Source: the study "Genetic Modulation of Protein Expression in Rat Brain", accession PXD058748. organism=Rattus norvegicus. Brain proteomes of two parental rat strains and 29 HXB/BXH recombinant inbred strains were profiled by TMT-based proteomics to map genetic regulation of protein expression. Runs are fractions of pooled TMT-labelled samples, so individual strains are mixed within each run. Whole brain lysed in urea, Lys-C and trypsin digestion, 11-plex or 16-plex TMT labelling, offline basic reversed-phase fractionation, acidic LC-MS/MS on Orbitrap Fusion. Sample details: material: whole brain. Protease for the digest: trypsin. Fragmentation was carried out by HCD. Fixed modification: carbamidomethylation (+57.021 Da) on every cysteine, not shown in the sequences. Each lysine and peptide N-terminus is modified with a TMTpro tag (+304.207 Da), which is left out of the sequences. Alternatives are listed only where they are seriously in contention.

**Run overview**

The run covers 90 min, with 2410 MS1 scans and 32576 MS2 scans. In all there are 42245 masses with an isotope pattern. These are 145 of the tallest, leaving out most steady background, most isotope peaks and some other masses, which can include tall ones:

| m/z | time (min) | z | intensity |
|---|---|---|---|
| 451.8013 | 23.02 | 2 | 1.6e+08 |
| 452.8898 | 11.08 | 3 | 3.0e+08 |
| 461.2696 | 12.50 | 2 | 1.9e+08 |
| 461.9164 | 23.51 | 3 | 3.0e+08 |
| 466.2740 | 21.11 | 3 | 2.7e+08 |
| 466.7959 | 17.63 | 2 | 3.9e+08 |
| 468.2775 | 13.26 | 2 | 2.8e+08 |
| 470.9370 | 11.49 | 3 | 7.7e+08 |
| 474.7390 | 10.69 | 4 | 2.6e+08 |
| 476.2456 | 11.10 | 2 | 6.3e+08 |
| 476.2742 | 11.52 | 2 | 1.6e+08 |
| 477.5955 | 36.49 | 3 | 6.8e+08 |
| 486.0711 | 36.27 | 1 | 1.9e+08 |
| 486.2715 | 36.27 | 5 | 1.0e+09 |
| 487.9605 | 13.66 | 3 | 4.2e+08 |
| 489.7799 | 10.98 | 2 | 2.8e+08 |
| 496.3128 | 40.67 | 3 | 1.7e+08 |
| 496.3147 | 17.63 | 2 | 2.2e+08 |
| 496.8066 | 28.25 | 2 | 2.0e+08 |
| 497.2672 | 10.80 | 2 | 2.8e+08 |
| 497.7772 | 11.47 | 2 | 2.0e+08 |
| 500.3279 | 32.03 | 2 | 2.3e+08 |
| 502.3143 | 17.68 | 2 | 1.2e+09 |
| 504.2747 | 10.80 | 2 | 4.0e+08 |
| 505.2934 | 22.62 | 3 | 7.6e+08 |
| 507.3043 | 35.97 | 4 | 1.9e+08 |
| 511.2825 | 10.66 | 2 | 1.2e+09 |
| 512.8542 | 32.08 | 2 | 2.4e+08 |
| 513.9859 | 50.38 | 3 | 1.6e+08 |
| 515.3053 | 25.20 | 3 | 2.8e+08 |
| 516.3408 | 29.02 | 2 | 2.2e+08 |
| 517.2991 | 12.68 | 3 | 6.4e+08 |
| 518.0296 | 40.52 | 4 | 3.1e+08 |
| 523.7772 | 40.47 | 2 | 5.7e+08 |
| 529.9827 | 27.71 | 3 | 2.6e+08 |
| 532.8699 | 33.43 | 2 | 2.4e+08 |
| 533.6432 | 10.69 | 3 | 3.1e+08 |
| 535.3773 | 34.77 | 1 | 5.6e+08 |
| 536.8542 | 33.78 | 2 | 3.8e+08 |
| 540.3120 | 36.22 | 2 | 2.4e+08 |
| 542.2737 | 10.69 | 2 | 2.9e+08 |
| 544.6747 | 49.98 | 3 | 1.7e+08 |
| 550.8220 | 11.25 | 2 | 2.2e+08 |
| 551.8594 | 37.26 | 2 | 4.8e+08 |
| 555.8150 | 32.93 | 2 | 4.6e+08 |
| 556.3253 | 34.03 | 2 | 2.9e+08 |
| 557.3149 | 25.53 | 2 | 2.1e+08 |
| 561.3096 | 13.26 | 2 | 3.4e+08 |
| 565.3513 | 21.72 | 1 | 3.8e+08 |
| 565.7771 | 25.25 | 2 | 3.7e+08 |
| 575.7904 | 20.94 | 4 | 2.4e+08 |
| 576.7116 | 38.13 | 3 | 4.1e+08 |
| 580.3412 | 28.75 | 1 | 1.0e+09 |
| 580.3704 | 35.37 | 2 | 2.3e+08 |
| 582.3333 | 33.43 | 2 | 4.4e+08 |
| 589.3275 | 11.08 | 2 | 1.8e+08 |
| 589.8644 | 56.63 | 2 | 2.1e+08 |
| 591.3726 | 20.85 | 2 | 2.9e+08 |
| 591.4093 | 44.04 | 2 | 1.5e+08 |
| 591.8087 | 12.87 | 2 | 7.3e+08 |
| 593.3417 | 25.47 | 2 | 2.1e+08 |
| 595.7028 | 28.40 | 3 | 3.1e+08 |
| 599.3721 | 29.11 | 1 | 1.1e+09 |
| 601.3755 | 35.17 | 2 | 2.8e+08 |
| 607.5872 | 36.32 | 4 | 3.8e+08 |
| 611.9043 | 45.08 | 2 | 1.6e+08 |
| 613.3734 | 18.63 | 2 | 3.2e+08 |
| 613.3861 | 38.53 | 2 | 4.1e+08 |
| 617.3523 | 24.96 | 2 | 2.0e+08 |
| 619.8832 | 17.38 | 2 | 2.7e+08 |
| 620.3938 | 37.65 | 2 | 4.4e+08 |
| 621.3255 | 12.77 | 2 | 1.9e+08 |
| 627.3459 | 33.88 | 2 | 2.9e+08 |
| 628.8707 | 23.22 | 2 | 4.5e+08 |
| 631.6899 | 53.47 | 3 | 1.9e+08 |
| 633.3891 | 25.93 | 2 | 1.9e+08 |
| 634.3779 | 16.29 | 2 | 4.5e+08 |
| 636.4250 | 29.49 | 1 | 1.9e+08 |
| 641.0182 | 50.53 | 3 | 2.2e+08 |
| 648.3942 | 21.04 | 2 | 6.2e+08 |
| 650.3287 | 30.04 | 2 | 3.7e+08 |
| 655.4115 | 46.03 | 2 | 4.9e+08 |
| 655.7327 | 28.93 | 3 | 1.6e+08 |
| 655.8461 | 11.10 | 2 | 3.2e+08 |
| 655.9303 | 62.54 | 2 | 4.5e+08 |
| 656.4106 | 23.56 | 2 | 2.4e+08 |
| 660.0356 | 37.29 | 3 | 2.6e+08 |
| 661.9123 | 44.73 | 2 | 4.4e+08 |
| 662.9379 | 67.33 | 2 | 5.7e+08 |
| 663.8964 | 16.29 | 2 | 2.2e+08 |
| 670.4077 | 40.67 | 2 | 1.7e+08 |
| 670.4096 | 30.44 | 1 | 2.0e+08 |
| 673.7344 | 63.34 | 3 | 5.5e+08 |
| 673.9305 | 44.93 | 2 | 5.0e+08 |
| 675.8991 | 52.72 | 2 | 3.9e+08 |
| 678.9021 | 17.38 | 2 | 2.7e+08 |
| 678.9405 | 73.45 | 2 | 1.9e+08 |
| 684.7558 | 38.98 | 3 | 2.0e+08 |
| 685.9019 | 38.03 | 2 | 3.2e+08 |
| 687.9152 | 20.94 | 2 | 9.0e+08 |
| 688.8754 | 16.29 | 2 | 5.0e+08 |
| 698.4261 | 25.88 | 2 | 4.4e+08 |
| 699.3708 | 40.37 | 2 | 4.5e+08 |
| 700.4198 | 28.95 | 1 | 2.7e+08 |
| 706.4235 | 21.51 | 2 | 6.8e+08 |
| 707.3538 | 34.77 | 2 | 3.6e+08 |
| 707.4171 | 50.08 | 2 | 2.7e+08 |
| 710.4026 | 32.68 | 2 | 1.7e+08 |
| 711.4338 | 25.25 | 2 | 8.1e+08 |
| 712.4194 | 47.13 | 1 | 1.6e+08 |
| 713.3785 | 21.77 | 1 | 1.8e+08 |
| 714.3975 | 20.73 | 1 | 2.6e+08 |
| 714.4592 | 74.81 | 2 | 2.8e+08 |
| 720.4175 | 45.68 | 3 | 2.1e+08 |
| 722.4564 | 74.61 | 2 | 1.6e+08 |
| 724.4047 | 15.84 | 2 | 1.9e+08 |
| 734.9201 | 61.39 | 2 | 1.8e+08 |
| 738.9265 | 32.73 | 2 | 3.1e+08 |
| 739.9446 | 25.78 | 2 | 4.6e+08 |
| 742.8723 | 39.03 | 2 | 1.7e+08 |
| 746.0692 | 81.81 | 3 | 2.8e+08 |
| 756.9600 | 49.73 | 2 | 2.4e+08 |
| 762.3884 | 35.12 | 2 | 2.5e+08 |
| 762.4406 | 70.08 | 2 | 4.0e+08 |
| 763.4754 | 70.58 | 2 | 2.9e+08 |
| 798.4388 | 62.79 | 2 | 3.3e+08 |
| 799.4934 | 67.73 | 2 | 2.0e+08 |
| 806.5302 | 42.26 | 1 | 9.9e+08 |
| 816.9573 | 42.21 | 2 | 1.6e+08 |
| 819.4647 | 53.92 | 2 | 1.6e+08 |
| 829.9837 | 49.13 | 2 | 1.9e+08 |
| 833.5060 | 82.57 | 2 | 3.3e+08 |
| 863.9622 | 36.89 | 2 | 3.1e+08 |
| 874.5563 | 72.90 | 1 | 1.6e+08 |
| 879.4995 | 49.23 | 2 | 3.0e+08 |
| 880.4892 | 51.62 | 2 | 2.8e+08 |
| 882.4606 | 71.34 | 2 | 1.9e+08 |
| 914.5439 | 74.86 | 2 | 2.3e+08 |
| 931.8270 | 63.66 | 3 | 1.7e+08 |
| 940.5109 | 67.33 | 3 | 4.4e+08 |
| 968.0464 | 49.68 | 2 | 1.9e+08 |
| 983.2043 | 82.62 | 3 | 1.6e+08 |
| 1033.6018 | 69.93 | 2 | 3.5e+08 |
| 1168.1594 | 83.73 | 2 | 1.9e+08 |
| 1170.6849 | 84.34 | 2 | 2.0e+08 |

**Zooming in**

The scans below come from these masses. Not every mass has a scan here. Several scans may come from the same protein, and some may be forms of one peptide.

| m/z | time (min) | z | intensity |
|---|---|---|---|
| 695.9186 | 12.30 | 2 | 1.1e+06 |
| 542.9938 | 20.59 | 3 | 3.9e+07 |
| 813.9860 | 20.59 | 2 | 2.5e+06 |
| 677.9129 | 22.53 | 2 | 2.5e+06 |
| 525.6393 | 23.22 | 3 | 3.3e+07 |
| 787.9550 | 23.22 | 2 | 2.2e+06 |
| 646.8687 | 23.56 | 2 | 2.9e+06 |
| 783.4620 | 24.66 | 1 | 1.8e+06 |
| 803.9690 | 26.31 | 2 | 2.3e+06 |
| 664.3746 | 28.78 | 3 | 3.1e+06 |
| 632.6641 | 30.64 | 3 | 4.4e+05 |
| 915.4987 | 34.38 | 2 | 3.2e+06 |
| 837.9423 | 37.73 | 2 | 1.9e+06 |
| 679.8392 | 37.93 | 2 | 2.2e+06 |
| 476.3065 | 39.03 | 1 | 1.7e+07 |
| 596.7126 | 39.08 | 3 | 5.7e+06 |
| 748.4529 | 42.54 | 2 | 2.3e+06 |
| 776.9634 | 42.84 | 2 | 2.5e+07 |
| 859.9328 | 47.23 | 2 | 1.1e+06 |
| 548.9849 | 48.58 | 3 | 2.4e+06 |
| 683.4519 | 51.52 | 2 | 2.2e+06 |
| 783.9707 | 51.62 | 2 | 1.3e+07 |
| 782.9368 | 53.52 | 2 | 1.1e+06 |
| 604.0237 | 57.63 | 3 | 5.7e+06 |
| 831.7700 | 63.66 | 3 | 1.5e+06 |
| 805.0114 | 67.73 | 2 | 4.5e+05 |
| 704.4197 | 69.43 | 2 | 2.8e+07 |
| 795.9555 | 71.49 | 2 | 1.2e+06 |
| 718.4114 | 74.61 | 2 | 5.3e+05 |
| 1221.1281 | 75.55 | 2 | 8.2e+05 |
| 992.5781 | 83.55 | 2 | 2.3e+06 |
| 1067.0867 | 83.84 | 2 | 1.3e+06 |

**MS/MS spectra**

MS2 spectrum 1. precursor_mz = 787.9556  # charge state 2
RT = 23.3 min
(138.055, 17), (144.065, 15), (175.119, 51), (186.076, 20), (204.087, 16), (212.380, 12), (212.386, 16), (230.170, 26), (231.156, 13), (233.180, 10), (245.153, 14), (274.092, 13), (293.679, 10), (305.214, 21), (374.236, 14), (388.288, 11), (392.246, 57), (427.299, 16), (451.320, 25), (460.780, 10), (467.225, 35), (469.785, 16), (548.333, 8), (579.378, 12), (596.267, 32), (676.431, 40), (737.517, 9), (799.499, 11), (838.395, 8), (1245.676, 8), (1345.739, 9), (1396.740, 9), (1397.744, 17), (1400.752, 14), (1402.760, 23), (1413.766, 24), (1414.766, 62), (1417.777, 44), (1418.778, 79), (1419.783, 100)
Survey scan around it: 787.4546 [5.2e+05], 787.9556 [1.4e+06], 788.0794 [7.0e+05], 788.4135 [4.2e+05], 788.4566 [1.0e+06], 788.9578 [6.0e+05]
Proposed peptide: KLEEYER (90%)
From: Ras/Rap GTPase-activating protein SynGAP (Syngap1, Q9QUH6)
Ion assignments: {"y1": 175.119, "y3": 467.225, "y4": 596.267, "y6": 838.395, "b1": 737.517, "whole tag": 305.214}

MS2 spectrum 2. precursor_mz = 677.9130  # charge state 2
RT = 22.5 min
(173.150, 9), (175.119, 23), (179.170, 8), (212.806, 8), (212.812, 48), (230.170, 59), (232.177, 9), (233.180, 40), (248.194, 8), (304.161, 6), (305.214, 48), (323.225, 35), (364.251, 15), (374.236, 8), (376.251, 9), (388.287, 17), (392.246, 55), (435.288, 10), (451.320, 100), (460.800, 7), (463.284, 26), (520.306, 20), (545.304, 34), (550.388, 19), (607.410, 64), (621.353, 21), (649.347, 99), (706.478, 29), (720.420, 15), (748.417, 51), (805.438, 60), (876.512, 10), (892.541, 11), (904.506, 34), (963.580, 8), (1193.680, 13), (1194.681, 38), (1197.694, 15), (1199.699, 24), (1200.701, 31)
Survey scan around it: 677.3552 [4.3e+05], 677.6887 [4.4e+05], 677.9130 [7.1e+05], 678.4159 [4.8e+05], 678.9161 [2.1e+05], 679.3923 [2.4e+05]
Proposed peptide: SAGEVGVK (99%)
From: Replication protein A subunit (Rpa1, Q7TP21)
Ion assignments: {"y1": 451.320, "y2": 550.388, "y3": 607.410, "y4": 706.478, "y6": 892.541, "y7": 963.580, "b1": 392.246, "b2": 463.284, "b3": 520.306, "b4": 649.347, "b5": 748.417, "b6": 805.438, "b7": 904.506, "a1": 364.251, "a2": 435.288, "a4": 621.353, "a5": 720.420, "a7": 876.512, "whole tag": 305.214}

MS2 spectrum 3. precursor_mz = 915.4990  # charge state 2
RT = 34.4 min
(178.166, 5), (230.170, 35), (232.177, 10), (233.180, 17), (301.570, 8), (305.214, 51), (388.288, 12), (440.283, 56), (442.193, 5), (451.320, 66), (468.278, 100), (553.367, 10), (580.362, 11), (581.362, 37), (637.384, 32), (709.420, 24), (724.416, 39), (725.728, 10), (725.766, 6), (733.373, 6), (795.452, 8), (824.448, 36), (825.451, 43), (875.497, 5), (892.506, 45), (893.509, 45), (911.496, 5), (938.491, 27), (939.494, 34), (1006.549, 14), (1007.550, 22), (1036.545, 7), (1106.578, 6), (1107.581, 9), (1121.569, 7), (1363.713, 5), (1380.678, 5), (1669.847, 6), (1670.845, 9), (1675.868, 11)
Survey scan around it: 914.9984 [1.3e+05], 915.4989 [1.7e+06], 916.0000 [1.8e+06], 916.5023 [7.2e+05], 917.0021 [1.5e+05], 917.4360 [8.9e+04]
Proposed peptide: YLQDNPASGEK (99%)
From: Lanosterol 14-alpha demethylase (Cyp51a1, Q64654)
Ion assignments: {"y1": 451.320, "y2": 580.362, "y3": 637.384, "y4": 724.416, "y5": 795.452, "y6": 892.506, "y7": 1006.549, "y8": 1121.569, "b1": 468.278, "b2": 581.362, "b3": 709.420, "b4": 824.448, "b5": 938.491, "b7": 1106.578, "a1": 440.283, "a2": 553.367, "internal PASGE": 442.193, "whole tag": 305.214, "y6 isotope": 893.509}

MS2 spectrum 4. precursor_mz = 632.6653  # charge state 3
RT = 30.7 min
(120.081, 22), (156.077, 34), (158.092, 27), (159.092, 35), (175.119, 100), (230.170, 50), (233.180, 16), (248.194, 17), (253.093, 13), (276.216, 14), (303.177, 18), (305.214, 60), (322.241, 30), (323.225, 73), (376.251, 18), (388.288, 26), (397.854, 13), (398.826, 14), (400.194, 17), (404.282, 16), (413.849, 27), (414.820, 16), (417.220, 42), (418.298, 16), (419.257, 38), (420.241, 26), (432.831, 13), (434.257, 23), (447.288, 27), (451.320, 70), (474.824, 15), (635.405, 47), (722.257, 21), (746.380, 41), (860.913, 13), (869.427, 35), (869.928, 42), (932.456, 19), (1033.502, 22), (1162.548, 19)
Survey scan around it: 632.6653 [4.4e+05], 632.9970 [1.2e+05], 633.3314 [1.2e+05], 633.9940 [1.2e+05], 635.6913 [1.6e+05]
Proposed peptide: AAMRETWLSENQR (95%)
From: Spectrin beta chain, non-erythrocytic 2 (Sptbn2, Q9QWN8)
Ion assignments: {"y1": 175.119, "y2": 303.177, "y3": 417.220, "y6": 746.380, "y7": 932.456, "y8": 1033.502, "y9": 1162.548, "b1": 376.251, "b2": 447.288, "y1-NH3": 158.092, "y3-NH3": 400.194, "W immonium": 159.092, "whole tag": 305.214}

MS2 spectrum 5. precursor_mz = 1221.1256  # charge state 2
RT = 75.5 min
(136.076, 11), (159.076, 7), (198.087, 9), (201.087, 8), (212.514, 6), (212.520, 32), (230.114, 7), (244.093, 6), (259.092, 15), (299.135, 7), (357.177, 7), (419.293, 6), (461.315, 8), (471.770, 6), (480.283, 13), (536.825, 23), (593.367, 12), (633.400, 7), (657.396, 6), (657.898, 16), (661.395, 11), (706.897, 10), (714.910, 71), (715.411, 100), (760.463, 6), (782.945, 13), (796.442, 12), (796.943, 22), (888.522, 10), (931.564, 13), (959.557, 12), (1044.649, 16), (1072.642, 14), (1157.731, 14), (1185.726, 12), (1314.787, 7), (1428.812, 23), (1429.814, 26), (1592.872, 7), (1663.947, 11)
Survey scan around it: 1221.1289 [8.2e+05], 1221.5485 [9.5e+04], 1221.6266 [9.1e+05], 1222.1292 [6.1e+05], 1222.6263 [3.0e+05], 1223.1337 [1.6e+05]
Proposed peptide: RAEVQALLQDYVSTQSAEE (99%)
From: Alanyl-tRNA editing protein Aarsd1 (Aarsd1, Q5XI97)
Ion assignments: {"b1": 461.315, "b3": 661.395, "b4": 760.463, "b5": 888.522, "b6": 959.557, "b7": 1072.642, "b8": 1185.726, "b9++": 657.396, "b10": 1428.812, "b10++": 714.910, "b11++": 796.442, "y2-H2O": 259.092, "a3": 633.400, "a6": 931.564, "a7": 1044.649, "a8": 1157.731, "internal EVQ": 357.177, "Y immonium": 136.076, "b10++ isotope": 715.411, "b11++ isotope": 796.943, "b10 isotope": 1429.814}

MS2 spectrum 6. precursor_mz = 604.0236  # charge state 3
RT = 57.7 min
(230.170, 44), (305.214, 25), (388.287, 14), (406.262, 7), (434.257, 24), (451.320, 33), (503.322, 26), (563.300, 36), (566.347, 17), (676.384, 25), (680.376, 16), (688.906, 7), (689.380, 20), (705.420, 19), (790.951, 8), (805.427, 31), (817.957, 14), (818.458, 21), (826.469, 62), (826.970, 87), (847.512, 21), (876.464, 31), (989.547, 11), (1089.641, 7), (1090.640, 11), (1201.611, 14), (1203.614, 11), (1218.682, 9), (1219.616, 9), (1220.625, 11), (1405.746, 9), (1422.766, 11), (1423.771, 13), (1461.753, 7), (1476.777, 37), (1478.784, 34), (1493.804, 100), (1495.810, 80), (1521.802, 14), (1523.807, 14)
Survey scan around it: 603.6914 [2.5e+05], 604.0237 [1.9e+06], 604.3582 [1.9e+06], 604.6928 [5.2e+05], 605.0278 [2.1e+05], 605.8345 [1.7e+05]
Proposed peptide: EELEALVRDK (99%)
From: Dihydropyrimidinase-related protein 4 (Dpysl4, Q62951)
Ion assignments: {"y1": 451.320, "y2": 566.347, "y6++": 503.322, "y9++": 688.906, "b1": 434.257, "b2": 563.300, "b3": 676.384, "b4": 805.427, "b5": 876.464, "b6": 989.547, "b9++": 680.376, "y3-NH3": 705.420, "a1": 406.262, "whole tag": 305.214}

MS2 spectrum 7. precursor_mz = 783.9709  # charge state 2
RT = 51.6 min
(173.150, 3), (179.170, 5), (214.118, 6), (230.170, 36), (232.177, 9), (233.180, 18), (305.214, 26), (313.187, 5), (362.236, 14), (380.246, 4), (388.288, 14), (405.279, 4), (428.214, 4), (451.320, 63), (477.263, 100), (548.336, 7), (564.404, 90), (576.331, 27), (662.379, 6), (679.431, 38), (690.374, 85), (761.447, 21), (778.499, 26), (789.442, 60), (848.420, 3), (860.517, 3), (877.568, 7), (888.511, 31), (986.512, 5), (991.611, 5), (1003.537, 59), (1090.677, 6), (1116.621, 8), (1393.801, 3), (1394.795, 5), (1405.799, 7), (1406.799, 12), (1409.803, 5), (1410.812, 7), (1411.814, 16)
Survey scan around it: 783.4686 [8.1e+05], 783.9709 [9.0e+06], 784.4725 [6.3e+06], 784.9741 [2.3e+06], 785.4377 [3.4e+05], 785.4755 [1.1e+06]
Proposed peptide: GDVNVVDLK (99%)
From: Phosphodiesterase (Pde1a, A0A8I5Y792)
Ion assignments: {"y1": 451.320, "y2": 564.404, "y3": 679.431, "y4": 778.499, "y5": 877.568, "y6": 991.611, "y7": 1090.677, "b1": 362.236, "b2": 477.263, "b3": 576.331, "b4": 690.374, "b5": 789.442, "b6": 888.511, "b7": 1003.537, "b8": 1116.621, "b7-NH3": 986.512, "a3": 548.336, "a4": 662.379, "a5": 761.447, "a6": 860.517, "internal VN": 214.118, "internal VNV": 313.187, "internal DVNV": 428.214, "whole tag": 305.214}

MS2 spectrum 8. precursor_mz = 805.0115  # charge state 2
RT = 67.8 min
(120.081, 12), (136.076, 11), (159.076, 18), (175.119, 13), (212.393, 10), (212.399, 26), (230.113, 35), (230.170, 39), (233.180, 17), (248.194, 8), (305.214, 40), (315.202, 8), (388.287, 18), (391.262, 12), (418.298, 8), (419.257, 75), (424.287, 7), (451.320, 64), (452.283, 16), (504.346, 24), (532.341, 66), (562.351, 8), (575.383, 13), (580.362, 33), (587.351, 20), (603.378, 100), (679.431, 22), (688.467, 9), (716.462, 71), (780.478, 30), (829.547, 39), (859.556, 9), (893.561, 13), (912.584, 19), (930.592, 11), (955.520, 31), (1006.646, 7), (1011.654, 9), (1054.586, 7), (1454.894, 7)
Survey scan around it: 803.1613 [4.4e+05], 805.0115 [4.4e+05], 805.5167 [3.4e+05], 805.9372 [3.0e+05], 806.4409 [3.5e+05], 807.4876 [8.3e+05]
Proposed peptide: NLALLTVEK (99%)
From: ubiquitinyl hydrolase 1 (Usp19, A0A0G2JVN4)
Ion assignments: {"y1": 451.320, "y2": 580.362, "y3": 679.431, "y4": 780.478, "y5": 893.561, "y6": 1006.646, "b1": 419.257, "b2": 532.341, "b3": 603.378, "b4": 716.462, "b5": 829.547, "b6": 930.592, "y2-H2O": 562.351, "b6-H2O": 912.584, "b7-H2O": 1011.654, "a1": 391.262, "a2": 504.346, "a3": 575.383, "a4": 688.467, "whole tag": 305.214}

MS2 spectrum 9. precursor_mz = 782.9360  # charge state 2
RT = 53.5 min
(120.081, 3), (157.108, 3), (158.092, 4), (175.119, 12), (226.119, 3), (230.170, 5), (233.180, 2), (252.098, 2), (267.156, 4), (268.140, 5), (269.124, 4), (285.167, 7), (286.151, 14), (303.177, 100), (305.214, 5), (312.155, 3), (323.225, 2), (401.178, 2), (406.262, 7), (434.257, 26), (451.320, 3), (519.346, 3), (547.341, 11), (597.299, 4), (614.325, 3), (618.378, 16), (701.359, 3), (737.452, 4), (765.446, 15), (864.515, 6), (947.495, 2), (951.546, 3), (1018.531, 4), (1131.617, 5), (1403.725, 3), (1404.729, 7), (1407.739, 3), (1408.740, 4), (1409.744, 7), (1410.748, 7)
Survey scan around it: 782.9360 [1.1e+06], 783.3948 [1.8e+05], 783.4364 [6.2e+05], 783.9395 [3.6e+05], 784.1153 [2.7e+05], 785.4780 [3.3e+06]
Proposed peptide: EIAFVSPVDQR (99%)
From: Metastasis associated 1 family, member 3 (Mta3, A0A0G2JTK6)
Ion assignments: {"y1": 175.119, "y2": 303.177, "y5": 614.325, "y6": 701.359, "y8": 947.495, "y9": 1018.531, "y10": 1131.617, "b1": 434.257, "b2": 547.341, "b3": 618.378, "b4": 765.446, "b5": 864.515, "b6": 951.546, "y1-H2O": 157.108, "y1-NH3": 158.092, "y2-H2O": 285.167, "y2-NH3": 286.151, "y3-NH3": 401.178, "y5-NH3": 597.299, "a1": 406.262, "a2": 519.346, "a4": 737.452, "internal PVD": 312.155, "F immonium": 120.081, "whole tag": 305.214}

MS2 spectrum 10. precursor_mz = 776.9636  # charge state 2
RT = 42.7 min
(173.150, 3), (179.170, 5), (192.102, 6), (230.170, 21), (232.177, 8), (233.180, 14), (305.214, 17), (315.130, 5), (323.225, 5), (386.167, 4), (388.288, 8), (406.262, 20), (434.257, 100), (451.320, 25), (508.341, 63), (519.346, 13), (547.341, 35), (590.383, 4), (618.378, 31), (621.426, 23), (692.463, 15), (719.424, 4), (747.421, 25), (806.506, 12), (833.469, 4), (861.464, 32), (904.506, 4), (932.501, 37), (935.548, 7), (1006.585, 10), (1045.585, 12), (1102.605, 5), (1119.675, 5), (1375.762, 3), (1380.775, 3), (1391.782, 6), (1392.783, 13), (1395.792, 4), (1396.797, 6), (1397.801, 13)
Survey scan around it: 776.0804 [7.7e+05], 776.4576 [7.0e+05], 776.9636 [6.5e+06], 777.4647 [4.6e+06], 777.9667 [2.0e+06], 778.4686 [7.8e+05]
Proposed peptide: EIAENALGK (99%)
From: Heterogeneous nuclear ribonucleoprotein H3 (Hnrnph3, D4ABK7)
Ion assignments: {"y1": 451.320, "y2": 508.341, "y3": 621.426, "y4": 692.463, "y5": 806.506, "y6": 935.548, "y7": 1006.585, "y8": 1119.675, "b1": 434.257, "b2": 547.341, "b3": 618.378, "b4": 747.421, "b5": 861.464, "b6": 932.501, "b7": 1045.585, "b8": 1102.605, "a1": 406.262, "a2": 519.346, "a3": 590.383, "a4": 719.424, "a5": 833.469, "a6": 904.506, "internal AEN": 315.130, "internal AENA": 386.167, "whole tag": 305.214}

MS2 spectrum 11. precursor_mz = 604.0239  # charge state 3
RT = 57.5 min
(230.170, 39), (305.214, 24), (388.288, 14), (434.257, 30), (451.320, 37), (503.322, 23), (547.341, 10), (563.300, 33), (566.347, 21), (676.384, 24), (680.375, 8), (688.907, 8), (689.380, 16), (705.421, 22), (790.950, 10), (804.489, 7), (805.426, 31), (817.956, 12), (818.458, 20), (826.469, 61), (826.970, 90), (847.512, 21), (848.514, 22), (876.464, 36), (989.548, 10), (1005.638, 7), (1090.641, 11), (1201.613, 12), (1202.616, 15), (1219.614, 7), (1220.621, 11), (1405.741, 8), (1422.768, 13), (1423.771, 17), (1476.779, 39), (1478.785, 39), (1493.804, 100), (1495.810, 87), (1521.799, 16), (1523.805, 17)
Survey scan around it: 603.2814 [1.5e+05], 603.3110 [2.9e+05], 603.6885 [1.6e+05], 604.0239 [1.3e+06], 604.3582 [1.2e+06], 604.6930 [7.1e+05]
The same precursor as scan 6 and at about the same time. The peaks in common include scan 6's b4, b5, b6, b9++, y1, y2, y6++ and y9++.
Proposed peptide: EELEALVRDK (99%)
From: Dihydropyrimidinase-related protein 4 (Dpysl4, Q62951)
Ion assignments: {"y1": 451.320, "y2": 566.347, "y6": 1005.638, "y6++": 503.322, "y9++": 688.907, "b1": 434.257, "b2": 563.300, "b3": 676.384, "b4": 805.426, "b5": 876.464, "b6": 989.548, "b9++": 680.375, "y3-NH3": 705.421, "y4-NH3": 804.489, "whole tag": 305.214}

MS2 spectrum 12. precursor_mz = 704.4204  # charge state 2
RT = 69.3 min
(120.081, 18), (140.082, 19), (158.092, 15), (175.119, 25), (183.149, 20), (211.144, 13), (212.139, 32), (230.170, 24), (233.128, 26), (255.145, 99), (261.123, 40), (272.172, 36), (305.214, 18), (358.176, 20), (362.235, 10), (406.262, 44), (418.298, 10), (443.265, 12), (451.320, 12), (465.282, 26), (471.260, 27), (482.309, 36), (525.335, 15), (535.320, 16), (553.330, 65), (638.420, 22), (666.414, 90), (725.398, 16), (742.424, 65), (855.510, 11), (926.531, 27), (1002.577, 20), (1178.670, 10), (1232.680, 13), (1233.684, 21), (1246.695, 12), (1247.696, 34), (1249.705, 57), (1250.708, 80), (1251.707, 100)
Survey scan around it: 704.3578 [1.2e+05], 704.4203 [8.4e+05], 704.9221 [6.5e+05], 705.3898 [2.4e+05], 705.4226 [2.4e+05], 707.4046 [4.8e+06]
Proposed peptide: TFIPYPLPR (99%)
From: NADH dehydrogenase [ubiquinone] 1 alpha subcomplex subunit 9, mitochondrial (Ndufa9, Q5BK63)
Ion assignments: {"y1": 175.119, "y2": 272.172, "y4": 482.309, "y6": 742.424, "y7": 855.510, "y8": 1002.577, "b1": 406.262, "b2": 553.330, "b3": 666.414, "b5": 926.531, "y1-NH3": 158.092, "y2-NH3": 255.145, "y4-NH3": 465.282, "y6-NH3": 725.398, "b2-H2O": 535.320, "a2": 525.335, "a3": 638.420, "internal IP-CO": 183.149, "internal IP": 211.144, "internal PY-CO": 233.128, "internal PY": 261.123, "internal PYP": 358.176, "internal IPYP": 471.260, "F immonium": 120.081, "whole tag": 305.214}

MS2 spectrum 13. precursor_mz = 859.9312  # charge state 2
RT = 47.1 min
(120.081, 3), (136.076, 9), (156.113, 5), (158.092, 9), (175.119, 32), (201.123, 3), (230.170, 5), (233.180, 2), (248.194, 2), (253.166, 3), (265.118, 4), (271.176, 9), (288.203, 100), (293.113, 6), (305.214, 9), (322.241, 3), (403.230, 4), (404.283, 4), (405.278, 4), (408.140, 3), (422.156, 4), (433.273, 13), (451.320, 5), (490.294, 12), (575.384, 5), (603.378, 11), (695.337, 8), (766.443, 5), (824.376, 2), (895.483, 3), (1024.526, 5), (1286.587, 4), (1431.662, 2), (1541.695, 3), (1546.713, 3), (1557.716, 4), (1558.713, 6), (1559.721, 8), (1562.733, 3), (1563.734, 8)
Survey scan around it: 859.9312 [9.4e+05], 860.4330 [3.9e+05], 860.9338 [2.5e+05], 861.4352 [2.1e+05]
Proposed peptide: QGIYEEYEDIR (99%)
From: Tyrosine-protein phosphatase non-receptor type 9 (Ptpn9, Q641Z2)
Ion assignments: {"y1": 175.119, "y2": 288.203, "y3": 403.230, "y5": 695.337, "y6": 824.376, "y10": 1286.587, "b1": 433.273, "b2": 490.294, "b3": 603.378, "b4": 766.443, "b5": 895.483, "b6": 1024.526, "b9": 1431.662, "y1-NH3": 158.092, "y2-NH3": 271.176, "a1": 405.278, "a3": 575.384, "internal YE-CO": 265.118, "internal YE": 293.113, "internal YED": 408.140, "internal YEE": 422.156, "Y immonium": 136.076, "whole tag": 305.214}

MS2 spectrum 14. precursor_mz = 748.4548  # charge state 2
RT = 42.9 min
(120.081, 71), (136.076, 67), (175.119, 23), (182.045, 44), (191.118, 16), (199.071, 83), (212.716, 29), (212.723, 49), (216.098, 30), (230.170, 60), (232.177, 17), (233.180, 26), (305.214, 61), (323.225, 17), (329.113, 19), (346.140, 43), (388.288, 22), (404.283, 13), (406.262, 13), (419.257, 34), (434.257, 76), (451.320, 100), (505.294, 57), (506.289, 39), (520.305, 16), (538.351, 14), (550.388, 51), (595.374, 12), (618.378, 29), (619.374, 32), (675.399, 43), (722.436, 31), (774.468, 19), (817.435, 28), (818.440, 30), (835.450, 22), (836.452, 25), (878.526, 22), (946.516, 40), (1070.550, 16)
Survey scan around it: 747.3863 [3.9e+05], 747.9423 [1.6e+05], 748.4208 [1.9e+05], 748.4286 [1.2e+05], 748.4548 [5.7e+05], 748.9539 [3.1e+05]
Proposed peptide: EALRPSSK (85%)
From: ADAM metallopeptidase domain 9 (Adam9, A0ABK0LPS1)
Ion assignments: {"y1": 451.320, "y2": 538.351, "y4": 722.436, "b1": 434.257, "b2": 505.294, "b3": 618.378, "a1": 406.262, "whole tag": 305.214}

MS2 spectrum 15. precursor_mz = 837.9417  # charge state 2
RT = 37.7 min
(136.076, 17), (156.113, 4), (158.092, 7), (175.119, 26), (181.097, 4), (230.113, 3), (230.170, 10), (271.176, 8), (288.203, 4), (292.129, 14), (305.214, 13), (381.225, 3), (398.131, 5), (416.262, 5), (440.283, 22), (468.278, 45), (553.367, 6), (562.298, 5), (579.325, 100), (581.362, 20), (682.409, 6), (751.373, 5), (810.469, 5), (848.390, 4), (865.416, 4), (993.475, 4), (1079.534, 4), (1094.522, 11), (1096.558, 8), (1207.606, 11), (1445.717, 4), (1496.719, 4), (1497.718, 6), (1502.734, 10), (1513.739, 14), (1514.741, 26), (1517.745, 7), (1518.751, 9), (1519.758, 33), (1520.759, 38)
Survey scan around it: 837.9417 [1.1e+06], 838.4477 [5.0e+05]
Proposed peptide: YITQNGDYQLR (99%)
From: AP-1 complex subunit mu-1 (Ap1m1, Q32Q06)
Ion assignments: {"y1": 175.119, "y2": 288.203, "y3": 416.262, "y4": 579.325, "y6": 751.373, "y7": 865.416, "y8": 993.475, "y9": 1094.522, "y10": 1207.606, "b1": 468.278, "b2": 581.362, "b3": 682.409, "b4": 810.469, "b7": 1096.558, "y1-NH3": 158.092, "y2-NH3": 271.176, "y4-NH3": 562.298, "y7-NH3": 848.390, "b7-NH3": 1079.534, "a1": 440.283, "a2": 553.367, "internal TQ": 230.113, "internal YQ": 292.129, "Y immonium": 136.076, "whole tag": 305.214}

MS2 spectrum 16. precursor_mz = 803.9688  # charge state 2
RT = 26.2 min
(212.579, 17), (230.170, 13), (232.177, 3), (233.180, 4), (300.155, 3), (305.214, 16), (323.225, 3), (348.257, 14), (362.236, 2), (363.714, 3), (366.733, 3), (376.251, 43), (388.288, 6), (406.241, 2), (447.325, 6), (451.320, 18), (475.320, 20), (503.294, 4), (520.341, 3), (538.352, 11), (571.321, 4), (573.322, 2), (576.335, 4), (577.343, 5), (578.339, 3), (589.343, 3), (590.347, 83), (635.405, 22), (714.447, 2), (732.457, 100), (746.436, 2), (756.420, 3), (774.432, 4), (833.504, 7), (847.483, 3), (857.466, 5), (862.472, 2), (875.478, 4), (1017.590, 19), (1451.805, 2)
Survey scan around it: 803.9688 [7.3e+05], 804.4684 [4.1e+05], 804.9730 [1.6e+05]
Proposed peptide: AVDPSTPPSK (99%)
From: Lysophosphatidic acid phosphatase type 6 (Acp6, F6Q1U6)
Ion assignments: {"y1": 451.320, "y2": 538.352, "y3": 635.405, "y4": 732.457, "y5": 833.504, "y7": 1017.590, "b1": 376.251, "b2": 475.320, "b3": 590.347, "b5": 774.432, "b6": 875.478, "y2-H2O": 520.341, "y4-H2O": 714.447, "b5-H2O": 756.420, "b6-H2O": 857.466, "a1": 348.257, "a2": 447.325, "a5": 746.436, "a6": 847.483, "whole tag": 305.214}

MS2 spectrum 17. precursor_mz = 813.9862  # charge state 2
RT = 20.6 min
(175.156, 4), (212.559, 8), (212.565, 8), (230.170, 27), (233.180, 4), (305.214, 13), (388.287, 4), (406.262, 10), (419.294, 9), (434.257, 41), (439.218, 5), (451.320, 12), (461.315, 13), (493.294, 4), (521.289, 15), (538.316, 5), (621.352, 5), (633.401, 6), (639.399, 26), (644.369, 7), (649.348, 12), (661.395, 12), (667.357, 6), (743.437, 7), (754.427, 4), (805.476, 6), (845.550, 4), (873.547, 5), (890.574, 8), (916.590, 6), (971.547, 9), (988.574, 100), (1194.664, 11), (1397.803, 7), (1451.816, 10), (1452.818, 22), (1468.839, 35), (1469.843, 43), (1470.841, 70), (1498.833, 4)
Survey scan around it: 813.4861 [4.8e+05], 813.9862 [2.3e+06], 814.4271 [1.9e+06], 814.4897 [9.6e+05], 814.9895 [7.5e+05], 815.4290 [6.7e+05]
Proposed peptide: RAEVLDSTK (99%)
From: Cytochrome b-c1 complex subunit Rieske, mitochondrial (Uqcrfs1, P20788)
Ion assignments: {"y1": 451.320, "y3": 639.399, "y4": 754.427, "y5++": 434.257, "b1": 461.315, "b3": 661.395, "b5": 873.547, "b6": 988.574, "b3-NH3": 644.369, "b4-NH3": 743.437, "b6-NH3": 971.547, "a3": 633.401, "a5": 845.550, "prec-NH3++": 805.476, "whole tag": 305.214}

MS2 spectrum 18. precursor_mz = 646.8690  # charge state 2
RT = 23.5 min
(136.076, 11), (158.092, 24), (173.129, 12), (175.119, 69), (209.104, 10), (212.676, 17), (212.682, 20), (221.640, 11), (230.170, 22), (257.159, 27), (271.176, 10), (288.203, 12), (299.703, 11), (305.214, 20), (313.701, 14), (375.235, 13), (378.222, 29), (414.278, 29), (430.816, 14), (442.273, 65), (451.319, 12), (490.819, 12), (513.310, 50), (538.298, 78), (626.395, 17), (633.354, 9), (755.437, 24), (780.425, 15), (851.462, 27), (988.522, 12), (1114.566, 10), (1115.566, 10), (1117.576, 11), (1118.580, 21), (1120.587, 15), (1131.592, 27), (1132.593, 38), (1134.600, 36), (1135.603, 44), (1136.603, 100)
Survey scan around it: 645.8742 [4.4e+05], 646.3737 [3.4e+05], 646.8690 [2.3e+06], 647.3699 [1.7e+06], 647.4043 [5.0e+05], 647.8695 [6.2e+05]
Proposed peptide: HALEYSLR (99%)
From: Limbic system-associated membrane protein (Lsamp, Q62813)
Ion assignments: {"y1": 175.119, "y2": 288.203, "y3": 375.235, "y4": 538.298, "y6": 780.425, "y7": 851.462, "b1": 442.273, "b2": 513.310, "b3": 626.395, "b4": 755.437, "b4++": 378.222, "y1-NH3": 158.092, "y2-NH3": 271.176, "a1": 414.278, "Y immonium": 136.076, "whole tag": 305.214}

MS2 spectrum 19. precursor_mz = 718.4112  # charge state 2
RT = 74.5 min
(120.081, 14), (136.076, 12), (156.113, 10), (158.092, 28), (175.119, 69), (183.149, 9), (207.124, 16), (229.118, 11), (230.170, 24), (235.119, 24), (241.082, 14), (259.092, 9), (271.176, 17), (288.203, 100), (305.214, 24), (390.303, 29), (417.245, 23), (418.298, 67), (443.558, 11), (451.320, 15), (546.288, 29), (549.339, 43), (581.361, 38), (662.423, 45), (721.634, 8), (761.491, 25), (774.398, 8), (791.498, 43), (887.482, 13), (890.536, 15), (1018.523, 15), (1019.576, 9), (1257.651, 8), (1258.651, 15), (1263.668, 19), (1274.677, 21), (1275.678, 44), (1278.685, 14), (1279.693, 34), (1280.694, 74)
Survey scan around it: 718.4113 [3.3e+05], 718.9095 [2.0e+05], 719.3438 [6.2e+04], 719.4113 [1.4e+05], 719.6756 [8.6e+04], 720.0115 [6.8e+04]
Proposed peptide: LMLVEEELR (99%)
From: Ras/Rap GTPase-activating protein SynGAP (Syngap1, Q9QUH6)
Ion assignments: {"y1": 175.119, "y2": 288.203, "y3": 417.245, "y4": 546.288, "y6": 774.398, "y7": 887.482, "y8": 1018.523, "b1": 418.298, "b2": 549.339, "b3": 662.423, "b4": 761.491, "b5": 890.536, "b6": 1019.576, "y1-NH3": 158.092, "y2-NH3": 271.176, "a1": 390.303, "internal VE": 229.118, "internal EE-H2O": 241.082, "internal EE": 259.092, "whole tag": 305.214}

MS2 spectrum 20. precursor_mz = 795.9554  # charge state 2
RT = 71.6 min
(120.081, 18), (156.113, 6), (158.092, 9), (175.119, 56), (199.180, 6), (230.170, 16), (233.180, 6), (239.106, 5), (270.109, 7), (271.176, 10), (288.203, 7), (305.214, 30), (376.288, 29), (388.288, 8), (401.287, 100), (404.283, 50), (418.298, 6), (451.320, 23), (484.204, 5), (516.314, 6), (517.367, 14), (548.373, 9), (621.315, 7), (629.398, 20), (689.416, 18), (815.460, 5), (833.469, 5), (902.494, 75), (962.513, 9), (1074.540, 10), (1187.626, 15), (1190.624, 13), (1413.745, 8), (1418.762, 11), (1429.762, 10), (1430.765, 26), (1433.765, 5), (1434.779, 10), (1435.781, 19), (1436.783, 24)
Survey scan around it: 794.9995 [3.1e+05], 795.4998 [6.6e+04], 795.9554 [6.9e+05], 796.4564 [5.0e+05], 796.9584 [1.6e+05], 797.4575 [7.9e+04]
Proposed peptide: VLGDSGELDILR (99%)
From: Sodium channel protein type 8 subunit alpha (Scn8a, O88420)
Ion assignments: {"y1": 175.119, "y2": 288.203, "y3": 401.287, "y4": 516.314, "y5": 629.398, "y7": 815.460, "y8": 902.494, "y10": 1074.540, "y11": 1187.626, "b1": 404.283, "b2": 517.367, "b4": 689.416, "b6": 833.469, "b7": 962.513, "b9": 1190.624, "y1-NH3": 158.092, "y2-NH3": 271.176, "a1": 376.288, "whole tag": 305.214}

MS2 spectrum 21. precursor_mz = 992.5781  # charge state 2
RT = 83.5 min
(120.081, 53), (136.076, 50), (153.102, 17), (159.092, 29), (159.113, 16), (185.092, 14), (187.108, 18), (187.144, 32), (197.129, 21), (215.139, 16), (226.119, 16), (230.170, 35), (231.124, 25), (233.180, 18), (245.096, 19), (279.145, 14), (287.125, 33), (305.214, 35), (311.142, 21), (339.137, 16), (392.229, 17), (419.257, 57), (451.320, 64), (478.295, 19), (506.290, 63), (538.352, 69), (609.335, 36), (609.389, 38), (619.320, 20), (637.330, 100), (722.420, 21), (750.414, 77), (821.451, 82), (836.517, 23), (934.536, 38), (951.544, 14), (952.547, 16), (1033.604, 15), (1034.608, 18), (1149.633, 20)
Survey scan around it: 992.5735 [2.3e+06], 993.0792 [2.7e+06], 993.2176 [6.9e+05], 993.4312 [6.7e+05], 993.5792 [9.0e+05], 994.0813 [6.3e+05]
Proposed peptide: NSMIALVDNLASK (99%)
From: Unconventional myosin-Id (Myo1d, Q63357)
Ion assignments: {"y1": 451.320, "y2": 538.352, "y3": 609.389, "y5": 836.517, "y6": 951.544, "b1": 419.257, "b2": 506.290, "b3": 637.330, "b4": 750.414, "b5": 821.451, "b6": 934.536, "b7": 1033.604, "b3-H2O": 619.320, "a2": 478.295, "a3": 609.335, "a4": 722.420, "whole tag": 305.214, "y6 isotope": 952.547, "b7 isotope": 1034.608}

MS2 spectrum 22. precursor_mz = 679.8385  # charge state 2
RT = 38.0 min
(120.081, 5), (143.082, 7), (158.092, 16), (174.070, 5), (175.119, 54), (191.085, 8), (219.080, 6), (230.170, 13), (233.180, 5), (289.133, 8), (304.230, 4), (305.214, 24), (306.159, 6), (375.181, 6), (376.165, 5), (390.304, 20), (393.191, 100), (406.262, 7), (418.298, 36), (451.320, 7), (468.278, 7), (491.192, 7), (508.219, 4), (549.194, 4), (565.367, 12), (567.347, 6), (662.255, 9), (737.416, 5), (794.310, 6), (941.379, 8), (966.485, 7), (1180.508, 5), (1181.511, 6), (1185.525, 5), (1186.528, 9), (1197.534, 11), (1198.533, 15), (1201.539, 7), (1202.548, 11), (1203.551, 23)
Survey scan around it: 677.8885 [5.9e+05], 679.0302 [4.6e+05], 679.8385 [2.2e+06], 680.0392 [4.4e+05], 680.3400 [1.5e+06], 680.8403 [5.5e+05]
Proposed peptide: IFDGNDSMR (99%)
From: Diacylglycerol kinase theta (Dgkq, D3ZEY4)
Ion assignments: {"y1": 175.119, "y2": 306.159, "y3": 393.191, "y4": 508.219, "y7": 794.310, "y8": 941.379, "b1": 418.298, "b2": 565.367, "b4": 737.416, "b6": 966.485, "y1-NH3": 158.092, "y2-NH3": 289.133, "y3-H2O": 375.181, "y3-NH3": 376.165, "y4-NH3": 491.192, "y6-NH3": 662.255, "a1": 390.304, "internal SM-CO": 191.085, "internal SM": 219.080, "F immonium": 120.081, "whole tag": 305.214}

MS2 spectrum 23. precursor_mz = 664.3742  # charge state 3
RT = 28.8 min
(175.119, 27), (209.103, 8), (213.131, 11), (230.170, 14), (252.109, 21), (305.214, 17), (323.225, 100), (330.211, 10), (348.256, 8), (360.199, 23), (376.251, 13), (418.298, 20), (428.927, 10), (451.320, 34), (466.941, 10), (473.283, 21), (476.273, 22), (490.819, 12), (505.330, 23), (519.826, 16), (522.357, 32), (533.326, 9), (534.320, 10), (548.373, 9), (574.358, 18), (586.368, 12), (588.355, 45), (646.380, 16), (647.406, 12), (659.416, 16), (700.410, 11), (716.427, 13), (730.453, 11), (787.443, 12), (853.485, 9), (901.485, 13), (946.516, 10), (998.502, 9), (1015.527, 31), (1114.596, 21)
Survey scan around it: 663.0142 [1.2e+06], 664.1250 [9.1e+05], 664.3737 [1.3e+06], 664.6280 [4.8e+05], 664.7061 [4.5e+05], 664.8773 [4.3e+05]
Proposed peptide: LSPTQDSEVAHAK (99%)
From: Coiled-coil domain-containing protein 86 (Ccdc86, Q5XIB5)
Ion assignments: {"y1": 451.320, "y2": 522.357, "y3": 659.416, "y3++": 330.211, "y4": 730.453, "b1": 418.298, "b2": 505.330, "b6": 946.516, "whole tag": 305.214}

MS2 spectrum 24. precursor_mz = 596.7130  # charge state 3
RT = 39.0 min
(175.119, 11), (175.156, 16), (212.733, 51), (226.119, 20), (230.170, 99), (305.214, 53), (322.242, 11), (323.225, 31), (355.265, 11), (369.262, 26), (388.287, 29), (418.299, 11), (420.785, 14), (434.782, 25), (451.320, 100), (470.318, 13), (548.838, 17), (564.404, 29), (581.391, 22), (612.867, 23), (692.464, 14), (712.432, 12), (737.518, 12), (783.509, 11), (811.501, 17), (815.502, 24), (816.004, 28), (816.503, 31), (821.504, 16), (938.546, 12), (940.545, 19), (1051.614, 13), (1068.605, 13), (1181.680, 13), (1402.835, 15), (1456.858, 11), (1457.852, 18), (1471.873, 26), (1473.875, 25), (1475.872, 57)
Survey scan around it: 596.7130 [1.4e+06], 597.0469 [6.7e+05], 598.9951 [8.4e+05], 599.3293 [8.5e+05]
Proposed peptide: KMVEQLK (99%)
From: Guanine nucleotide-binding protein subunit gamma (Gng3, A6HZV1)
Ion assignments: {"y1": 451.320, "y2": 564.404, "y3": 692.464, "y4": 821.504, "y6": 1051.614, "b1": 737.518, "b1++": 369.262, "b2++": 434.782, "b4++": 548.838, "b5++": 612.867, "whole tag": 305.214}

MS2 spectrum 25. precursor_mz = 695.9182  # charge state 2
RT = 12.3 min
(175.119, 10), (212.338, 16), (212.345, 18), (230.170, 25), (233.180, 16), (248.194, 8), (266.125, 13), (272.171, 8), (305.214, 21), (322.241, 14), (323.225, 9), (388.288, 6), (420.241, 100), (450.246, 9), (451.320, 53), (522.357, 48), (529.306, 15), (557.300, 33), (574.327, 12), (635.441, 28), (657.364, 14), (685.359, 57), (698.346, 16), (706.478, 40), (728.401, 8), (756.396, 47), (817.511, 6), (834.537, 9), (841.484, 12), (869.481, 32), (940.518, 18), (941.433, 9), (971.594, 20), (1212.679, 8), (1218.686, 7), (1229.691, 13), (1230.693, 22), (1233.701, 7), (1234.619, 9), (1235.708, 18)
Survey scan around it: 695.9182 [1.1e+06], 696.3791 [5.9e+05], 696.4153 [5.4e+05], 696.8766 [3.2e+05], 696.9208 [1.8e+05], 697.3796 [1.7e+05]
Proposed peptide: DHQALAK (99%)
From: Protein argonaute-2 (Ago2, Q9QZ81)
Ion assignments: {"y1": 451.320, "y2": 522.357, "y3": 635.441, "y4": 706.478, "y5": 834.537, "y6": 971.594, "b1": 420.241, "b2": 557.300, "b3": 685.359, "b4": 756.396, "b5": 869.481, "b6": 940.518, "y5-NH3": 817.511, "a2": 529.306, "a3": 657.364, "a4": 728.401, "a5": 841.484, "internal HQ": 266.125, "internal HQAL": 450.246, "whole tag": 305.214}

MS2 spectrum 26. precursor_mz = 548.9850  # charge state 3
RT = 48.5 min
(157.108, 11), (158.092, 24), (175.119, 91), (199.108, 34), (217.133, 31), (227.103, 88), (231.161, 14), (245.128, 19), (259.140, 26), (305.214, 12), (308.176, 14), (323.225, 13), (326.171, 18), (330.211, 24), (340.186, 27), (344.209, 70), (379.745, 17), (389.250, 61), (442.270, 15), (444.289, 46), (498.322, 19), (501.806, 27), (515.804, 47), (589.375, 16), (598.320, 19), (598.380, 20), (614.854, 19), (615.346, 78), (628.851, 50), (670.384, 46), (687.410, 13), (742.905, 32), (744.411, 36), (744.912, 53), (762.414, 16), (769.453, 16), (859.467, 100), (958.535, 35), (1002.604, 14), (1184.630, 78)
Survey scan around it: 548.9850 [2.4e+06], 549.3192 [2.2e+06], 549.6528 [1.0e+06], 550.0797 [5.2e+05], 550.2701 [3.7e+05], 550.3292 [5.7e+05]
Proposed peptide: RPEVPFPEITR (99%)
From: High mobility group protein 20A (Hmg20a, A0A8I6ATE6)
Ion assignments: {"y1": 175.119, "y3": 389.250, "y5": 615.346, "y5++": 308.176, "y6": 762.414, "y7": 859.467, "y8": 958.535, "y10": 1184.630, "b1++": 231.161, "b3": 687.410, "b3++": 344.209, "b5++": 442.270, "b6++": 515.804, "b8++": 628.851, "y1-H2O": 157.108, "y1-NH3": 158.092, "y2-NH3": 259.140, "y5-NH3": 598.320, "y6-H2O": 744.411, "b3-NH3": 670.384, "b4-NH3": 769.453, "internal PE-CO": 199.108, "internal PF-CO": 217.133, "internal PE": 227.103, "internal PF": 245.128, "internal PEV": 326.171, "internal PEI": 340.186, "whole tag": 305.214}

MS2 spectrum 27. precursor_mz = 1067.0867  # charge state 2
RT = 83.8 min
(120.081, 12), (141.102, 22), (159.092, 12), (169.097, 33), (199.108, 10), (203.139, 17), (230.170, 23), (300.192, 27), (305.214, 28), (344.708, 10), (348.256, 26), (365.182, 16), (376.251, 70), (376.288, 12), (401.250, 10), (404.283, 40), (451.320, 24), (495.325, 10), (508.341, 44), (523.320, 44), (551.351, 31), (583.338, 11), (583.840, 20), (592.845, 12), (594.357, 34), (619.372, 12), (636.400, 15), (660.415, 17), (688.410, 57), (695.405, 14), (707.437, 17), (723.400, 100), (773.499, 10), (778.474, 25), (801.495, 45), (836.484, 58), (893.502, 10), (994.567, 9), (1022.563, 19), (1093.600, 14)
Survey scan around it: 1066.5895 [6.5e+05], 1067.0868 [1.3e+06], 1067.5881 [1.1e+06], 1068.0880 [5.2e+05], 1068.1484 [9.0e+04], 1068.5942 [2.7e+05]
Proposed peptide: AFAELWAFDAAQGK (99%)
From: Protein AMBP (Ambp, Q64240)
Ion assignments: {"y1": 451.320, "y2": 508.341, "y3": 636.400, "y4": 707.437, "y5": 778.474, "y6": 893.502, "b1": 376.251, "b2": 523.320, "b3": 594.357, "b4": 723.400, "b5": 836.484, "b6": 1022.563, "b7": 1093.600, "y3-NH3": 619.372, "a1": 348.256, "a2": 495.325, "a4": 695.405, "a6": 994.567, "F immonium": 120.081, "W immonium": 159.092, "whole tag": 305.214}

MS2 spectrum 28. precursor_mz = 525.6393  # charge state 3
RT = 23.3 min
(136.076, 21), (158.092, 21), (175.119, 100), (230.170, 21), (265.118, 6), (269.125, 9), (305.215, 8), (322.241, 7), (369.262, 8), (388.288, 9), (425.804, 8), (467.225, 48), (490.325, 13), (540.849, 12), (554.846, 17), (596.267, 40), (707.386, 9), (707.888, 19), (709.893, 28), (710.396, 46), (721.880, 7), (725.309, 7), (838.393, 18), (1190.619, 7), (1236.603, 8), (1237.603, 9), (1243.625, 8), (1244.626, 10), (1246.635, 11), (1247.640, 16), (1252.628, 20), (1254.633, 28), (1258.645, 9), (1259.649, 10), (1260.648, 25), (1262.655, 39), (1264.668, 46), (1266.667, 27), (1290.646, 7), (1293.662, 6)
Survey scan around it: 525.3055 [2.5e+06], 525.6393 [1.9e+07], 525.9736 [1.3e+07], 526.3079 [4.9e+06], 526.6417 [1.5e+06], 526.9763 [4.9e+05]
The same neutral mass as scan 1, in a different charge state and at about the same time. Shared peaks include that scan's y1, y3, y4 and y6.
Proposed peptide: KLEEYER (99%)
From: Ras/Rap GTPase-activating protein SynGAP (Syngap1, Q9QUH6)
Ion assignments: {"y1": 175.119, "y3": 467.225, "y4": 596.267, "y5": 725.309, "y6": 838.393, "b1++": 369.262, "b2++": 425.804, "b3++": 490.325, "b4++": 554.846, "y1-NH3": 158.092, "Y immonium": 136.076, "whole tag": 305.215}

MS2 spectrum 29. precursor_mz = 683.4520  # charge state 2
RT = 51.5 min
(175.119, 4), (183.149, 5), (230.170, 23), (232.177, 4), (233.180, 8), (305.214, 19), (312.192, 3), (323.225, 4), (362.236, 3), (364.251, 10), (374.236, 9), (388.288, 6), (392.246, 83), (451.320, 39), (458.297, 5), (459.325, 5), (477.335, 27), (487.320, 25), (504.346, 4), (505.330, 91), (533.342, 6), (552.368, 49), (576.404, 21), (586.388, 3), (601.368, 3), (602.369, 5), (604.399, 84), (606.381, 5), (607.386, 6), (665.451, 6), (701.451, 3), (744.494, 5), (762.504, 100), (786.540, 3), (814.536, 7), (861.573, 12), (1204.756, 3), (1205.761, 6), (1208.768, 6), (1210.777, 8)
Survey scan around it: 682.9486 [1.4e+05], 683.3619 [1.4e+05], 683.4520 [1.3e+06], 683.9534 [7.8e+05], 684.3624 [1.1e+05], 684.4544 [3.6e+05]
Proposed peptide: SIVPITK (98%)
From: Krev interaction trapped protein 1 (Krit1, A6K277)
Ion assignments: {"y1": 451.320, "y2": 552.368, "y3": 665.451, "y4": 762.504, "y5": 861.573, "b1": 392.246, "b2": 505.330, "b3": 604.399, "b4": 701.451, "b5": 814.536, "y4-H2O": 744.494, "b2-H2O": 487.320, "b3-H2O": 586.388, "a1": 364.251, "a2": 477.335, "a3": 576.404, "a5": 786.540, "internal PIT": 312.192, "whole tag": 305.214}

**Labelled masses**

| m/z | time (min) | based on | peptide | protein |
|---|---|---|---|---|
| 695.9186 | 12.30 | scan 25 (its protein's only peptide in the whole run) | DHQALAK | Ago2 (rests on one peptide) |
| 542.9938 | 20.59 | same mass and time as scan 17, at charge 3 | RAEVLDSTK | Uqcrfs1 |
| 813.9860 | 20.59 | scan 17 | RAEVLDSTK | Uqcrfs1 |
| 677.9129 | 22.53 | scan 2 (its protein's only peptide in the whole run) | SAGEVGVK | Rpa1 (rests on one peptide) |
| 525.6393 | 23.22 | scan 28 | KLEEYER | Syngap1 |
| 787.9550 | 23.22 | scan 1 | KLEEYER | Syngap1 |
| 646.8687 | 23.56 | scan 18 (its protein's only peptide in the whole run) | HALEYSLR | Lsamp (rests on one peptide) |
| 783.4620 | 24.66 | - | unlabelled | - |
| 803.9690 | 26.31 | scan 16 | AVDPSTPPSK | Acp6 |
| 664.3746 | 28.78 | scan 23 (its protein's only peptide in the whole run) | LSPTQDSEVAHAK | Ccdc86 (rests on one peptide) |
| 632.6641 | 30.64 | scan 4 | AAMRETWLSENQR | Sptbn2 |
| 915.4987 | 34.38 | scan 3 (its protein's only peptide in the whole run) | YLQDNPASGEK | Cyp51a1 (rests on one peptide) |
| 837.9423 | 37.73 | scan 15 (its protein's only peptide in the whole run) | YITQNGDYQLR | Ap1m1 (rests on one peptide) |
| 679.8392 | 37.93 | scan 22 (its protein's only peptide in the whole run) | IFDGNDSMR | Dgkq (rests on one peptide) |
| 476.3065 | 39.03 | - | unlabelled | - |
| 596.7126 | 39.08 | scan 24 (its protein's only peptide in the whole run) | KMVEQLK | Gng3 (rests on one peptide) |
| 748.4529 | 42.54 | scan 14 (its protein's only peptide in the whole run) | EALRPSSK | Adam9 (rests on one peptide) |
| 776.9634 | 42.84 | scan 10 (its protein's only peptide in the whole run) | EIAENALGK | Hnrnph3 (rests on one peptide) |
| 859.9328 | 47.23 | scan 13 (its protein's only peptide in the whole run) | QGIYEEYEDIR | Ptpn9 (rests on one peptide) |
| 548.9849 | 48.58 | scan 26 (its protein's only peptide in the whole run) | RPEVPFPEITR | Hmg20a (rests on one peptide) |
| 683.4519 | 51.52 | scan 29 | SIVPITK | Krit1 |
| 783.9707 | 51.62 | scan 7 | GDVNVVDLK | Pde1a |
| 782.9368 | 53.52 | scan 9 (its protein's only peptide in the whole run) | EIAFVSPVDQR | Mta3 (rests on one peptide) |
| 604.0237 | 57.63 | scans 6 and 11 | EELEALVRDK | Dpysl4 |
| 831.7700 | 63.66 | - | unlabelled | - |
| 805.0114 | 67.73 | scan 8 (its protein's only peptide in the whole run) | NLALLTVEK | Usp19 (rests on one peptide) |
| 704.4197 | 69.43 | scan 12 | TFIPYPLPR | Ndufa9 |
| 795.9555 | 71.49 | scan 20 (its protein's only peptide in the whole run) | VLGDSGELDILR | Scn8a (rests on one peptide) |
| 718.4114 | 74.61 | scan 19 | LMLVEEELR | Syngap1 |
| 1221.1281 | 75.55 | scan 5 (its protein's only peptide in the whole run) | RAEVQALLQDYVSTQSAEE | Aarsd1 (rests on one peptide) |
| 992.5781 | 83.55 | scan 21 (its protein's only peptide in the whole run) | NSMIALVDNLASK | Myo1d (rests on one peptide) |
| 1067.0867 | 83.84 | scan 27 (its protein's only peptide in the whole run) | AFAELWAFDAAQGK | Ambp (rests on one peptide) |

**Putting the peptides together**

- Scans 1, 19 and 28: 2 peptides of Ras/Rap GTPase-activating protein SynGAP (Syngap1, Q9QUH6). These scans cover residues 1215-1221 and 1266-1274 of its 1308 residues.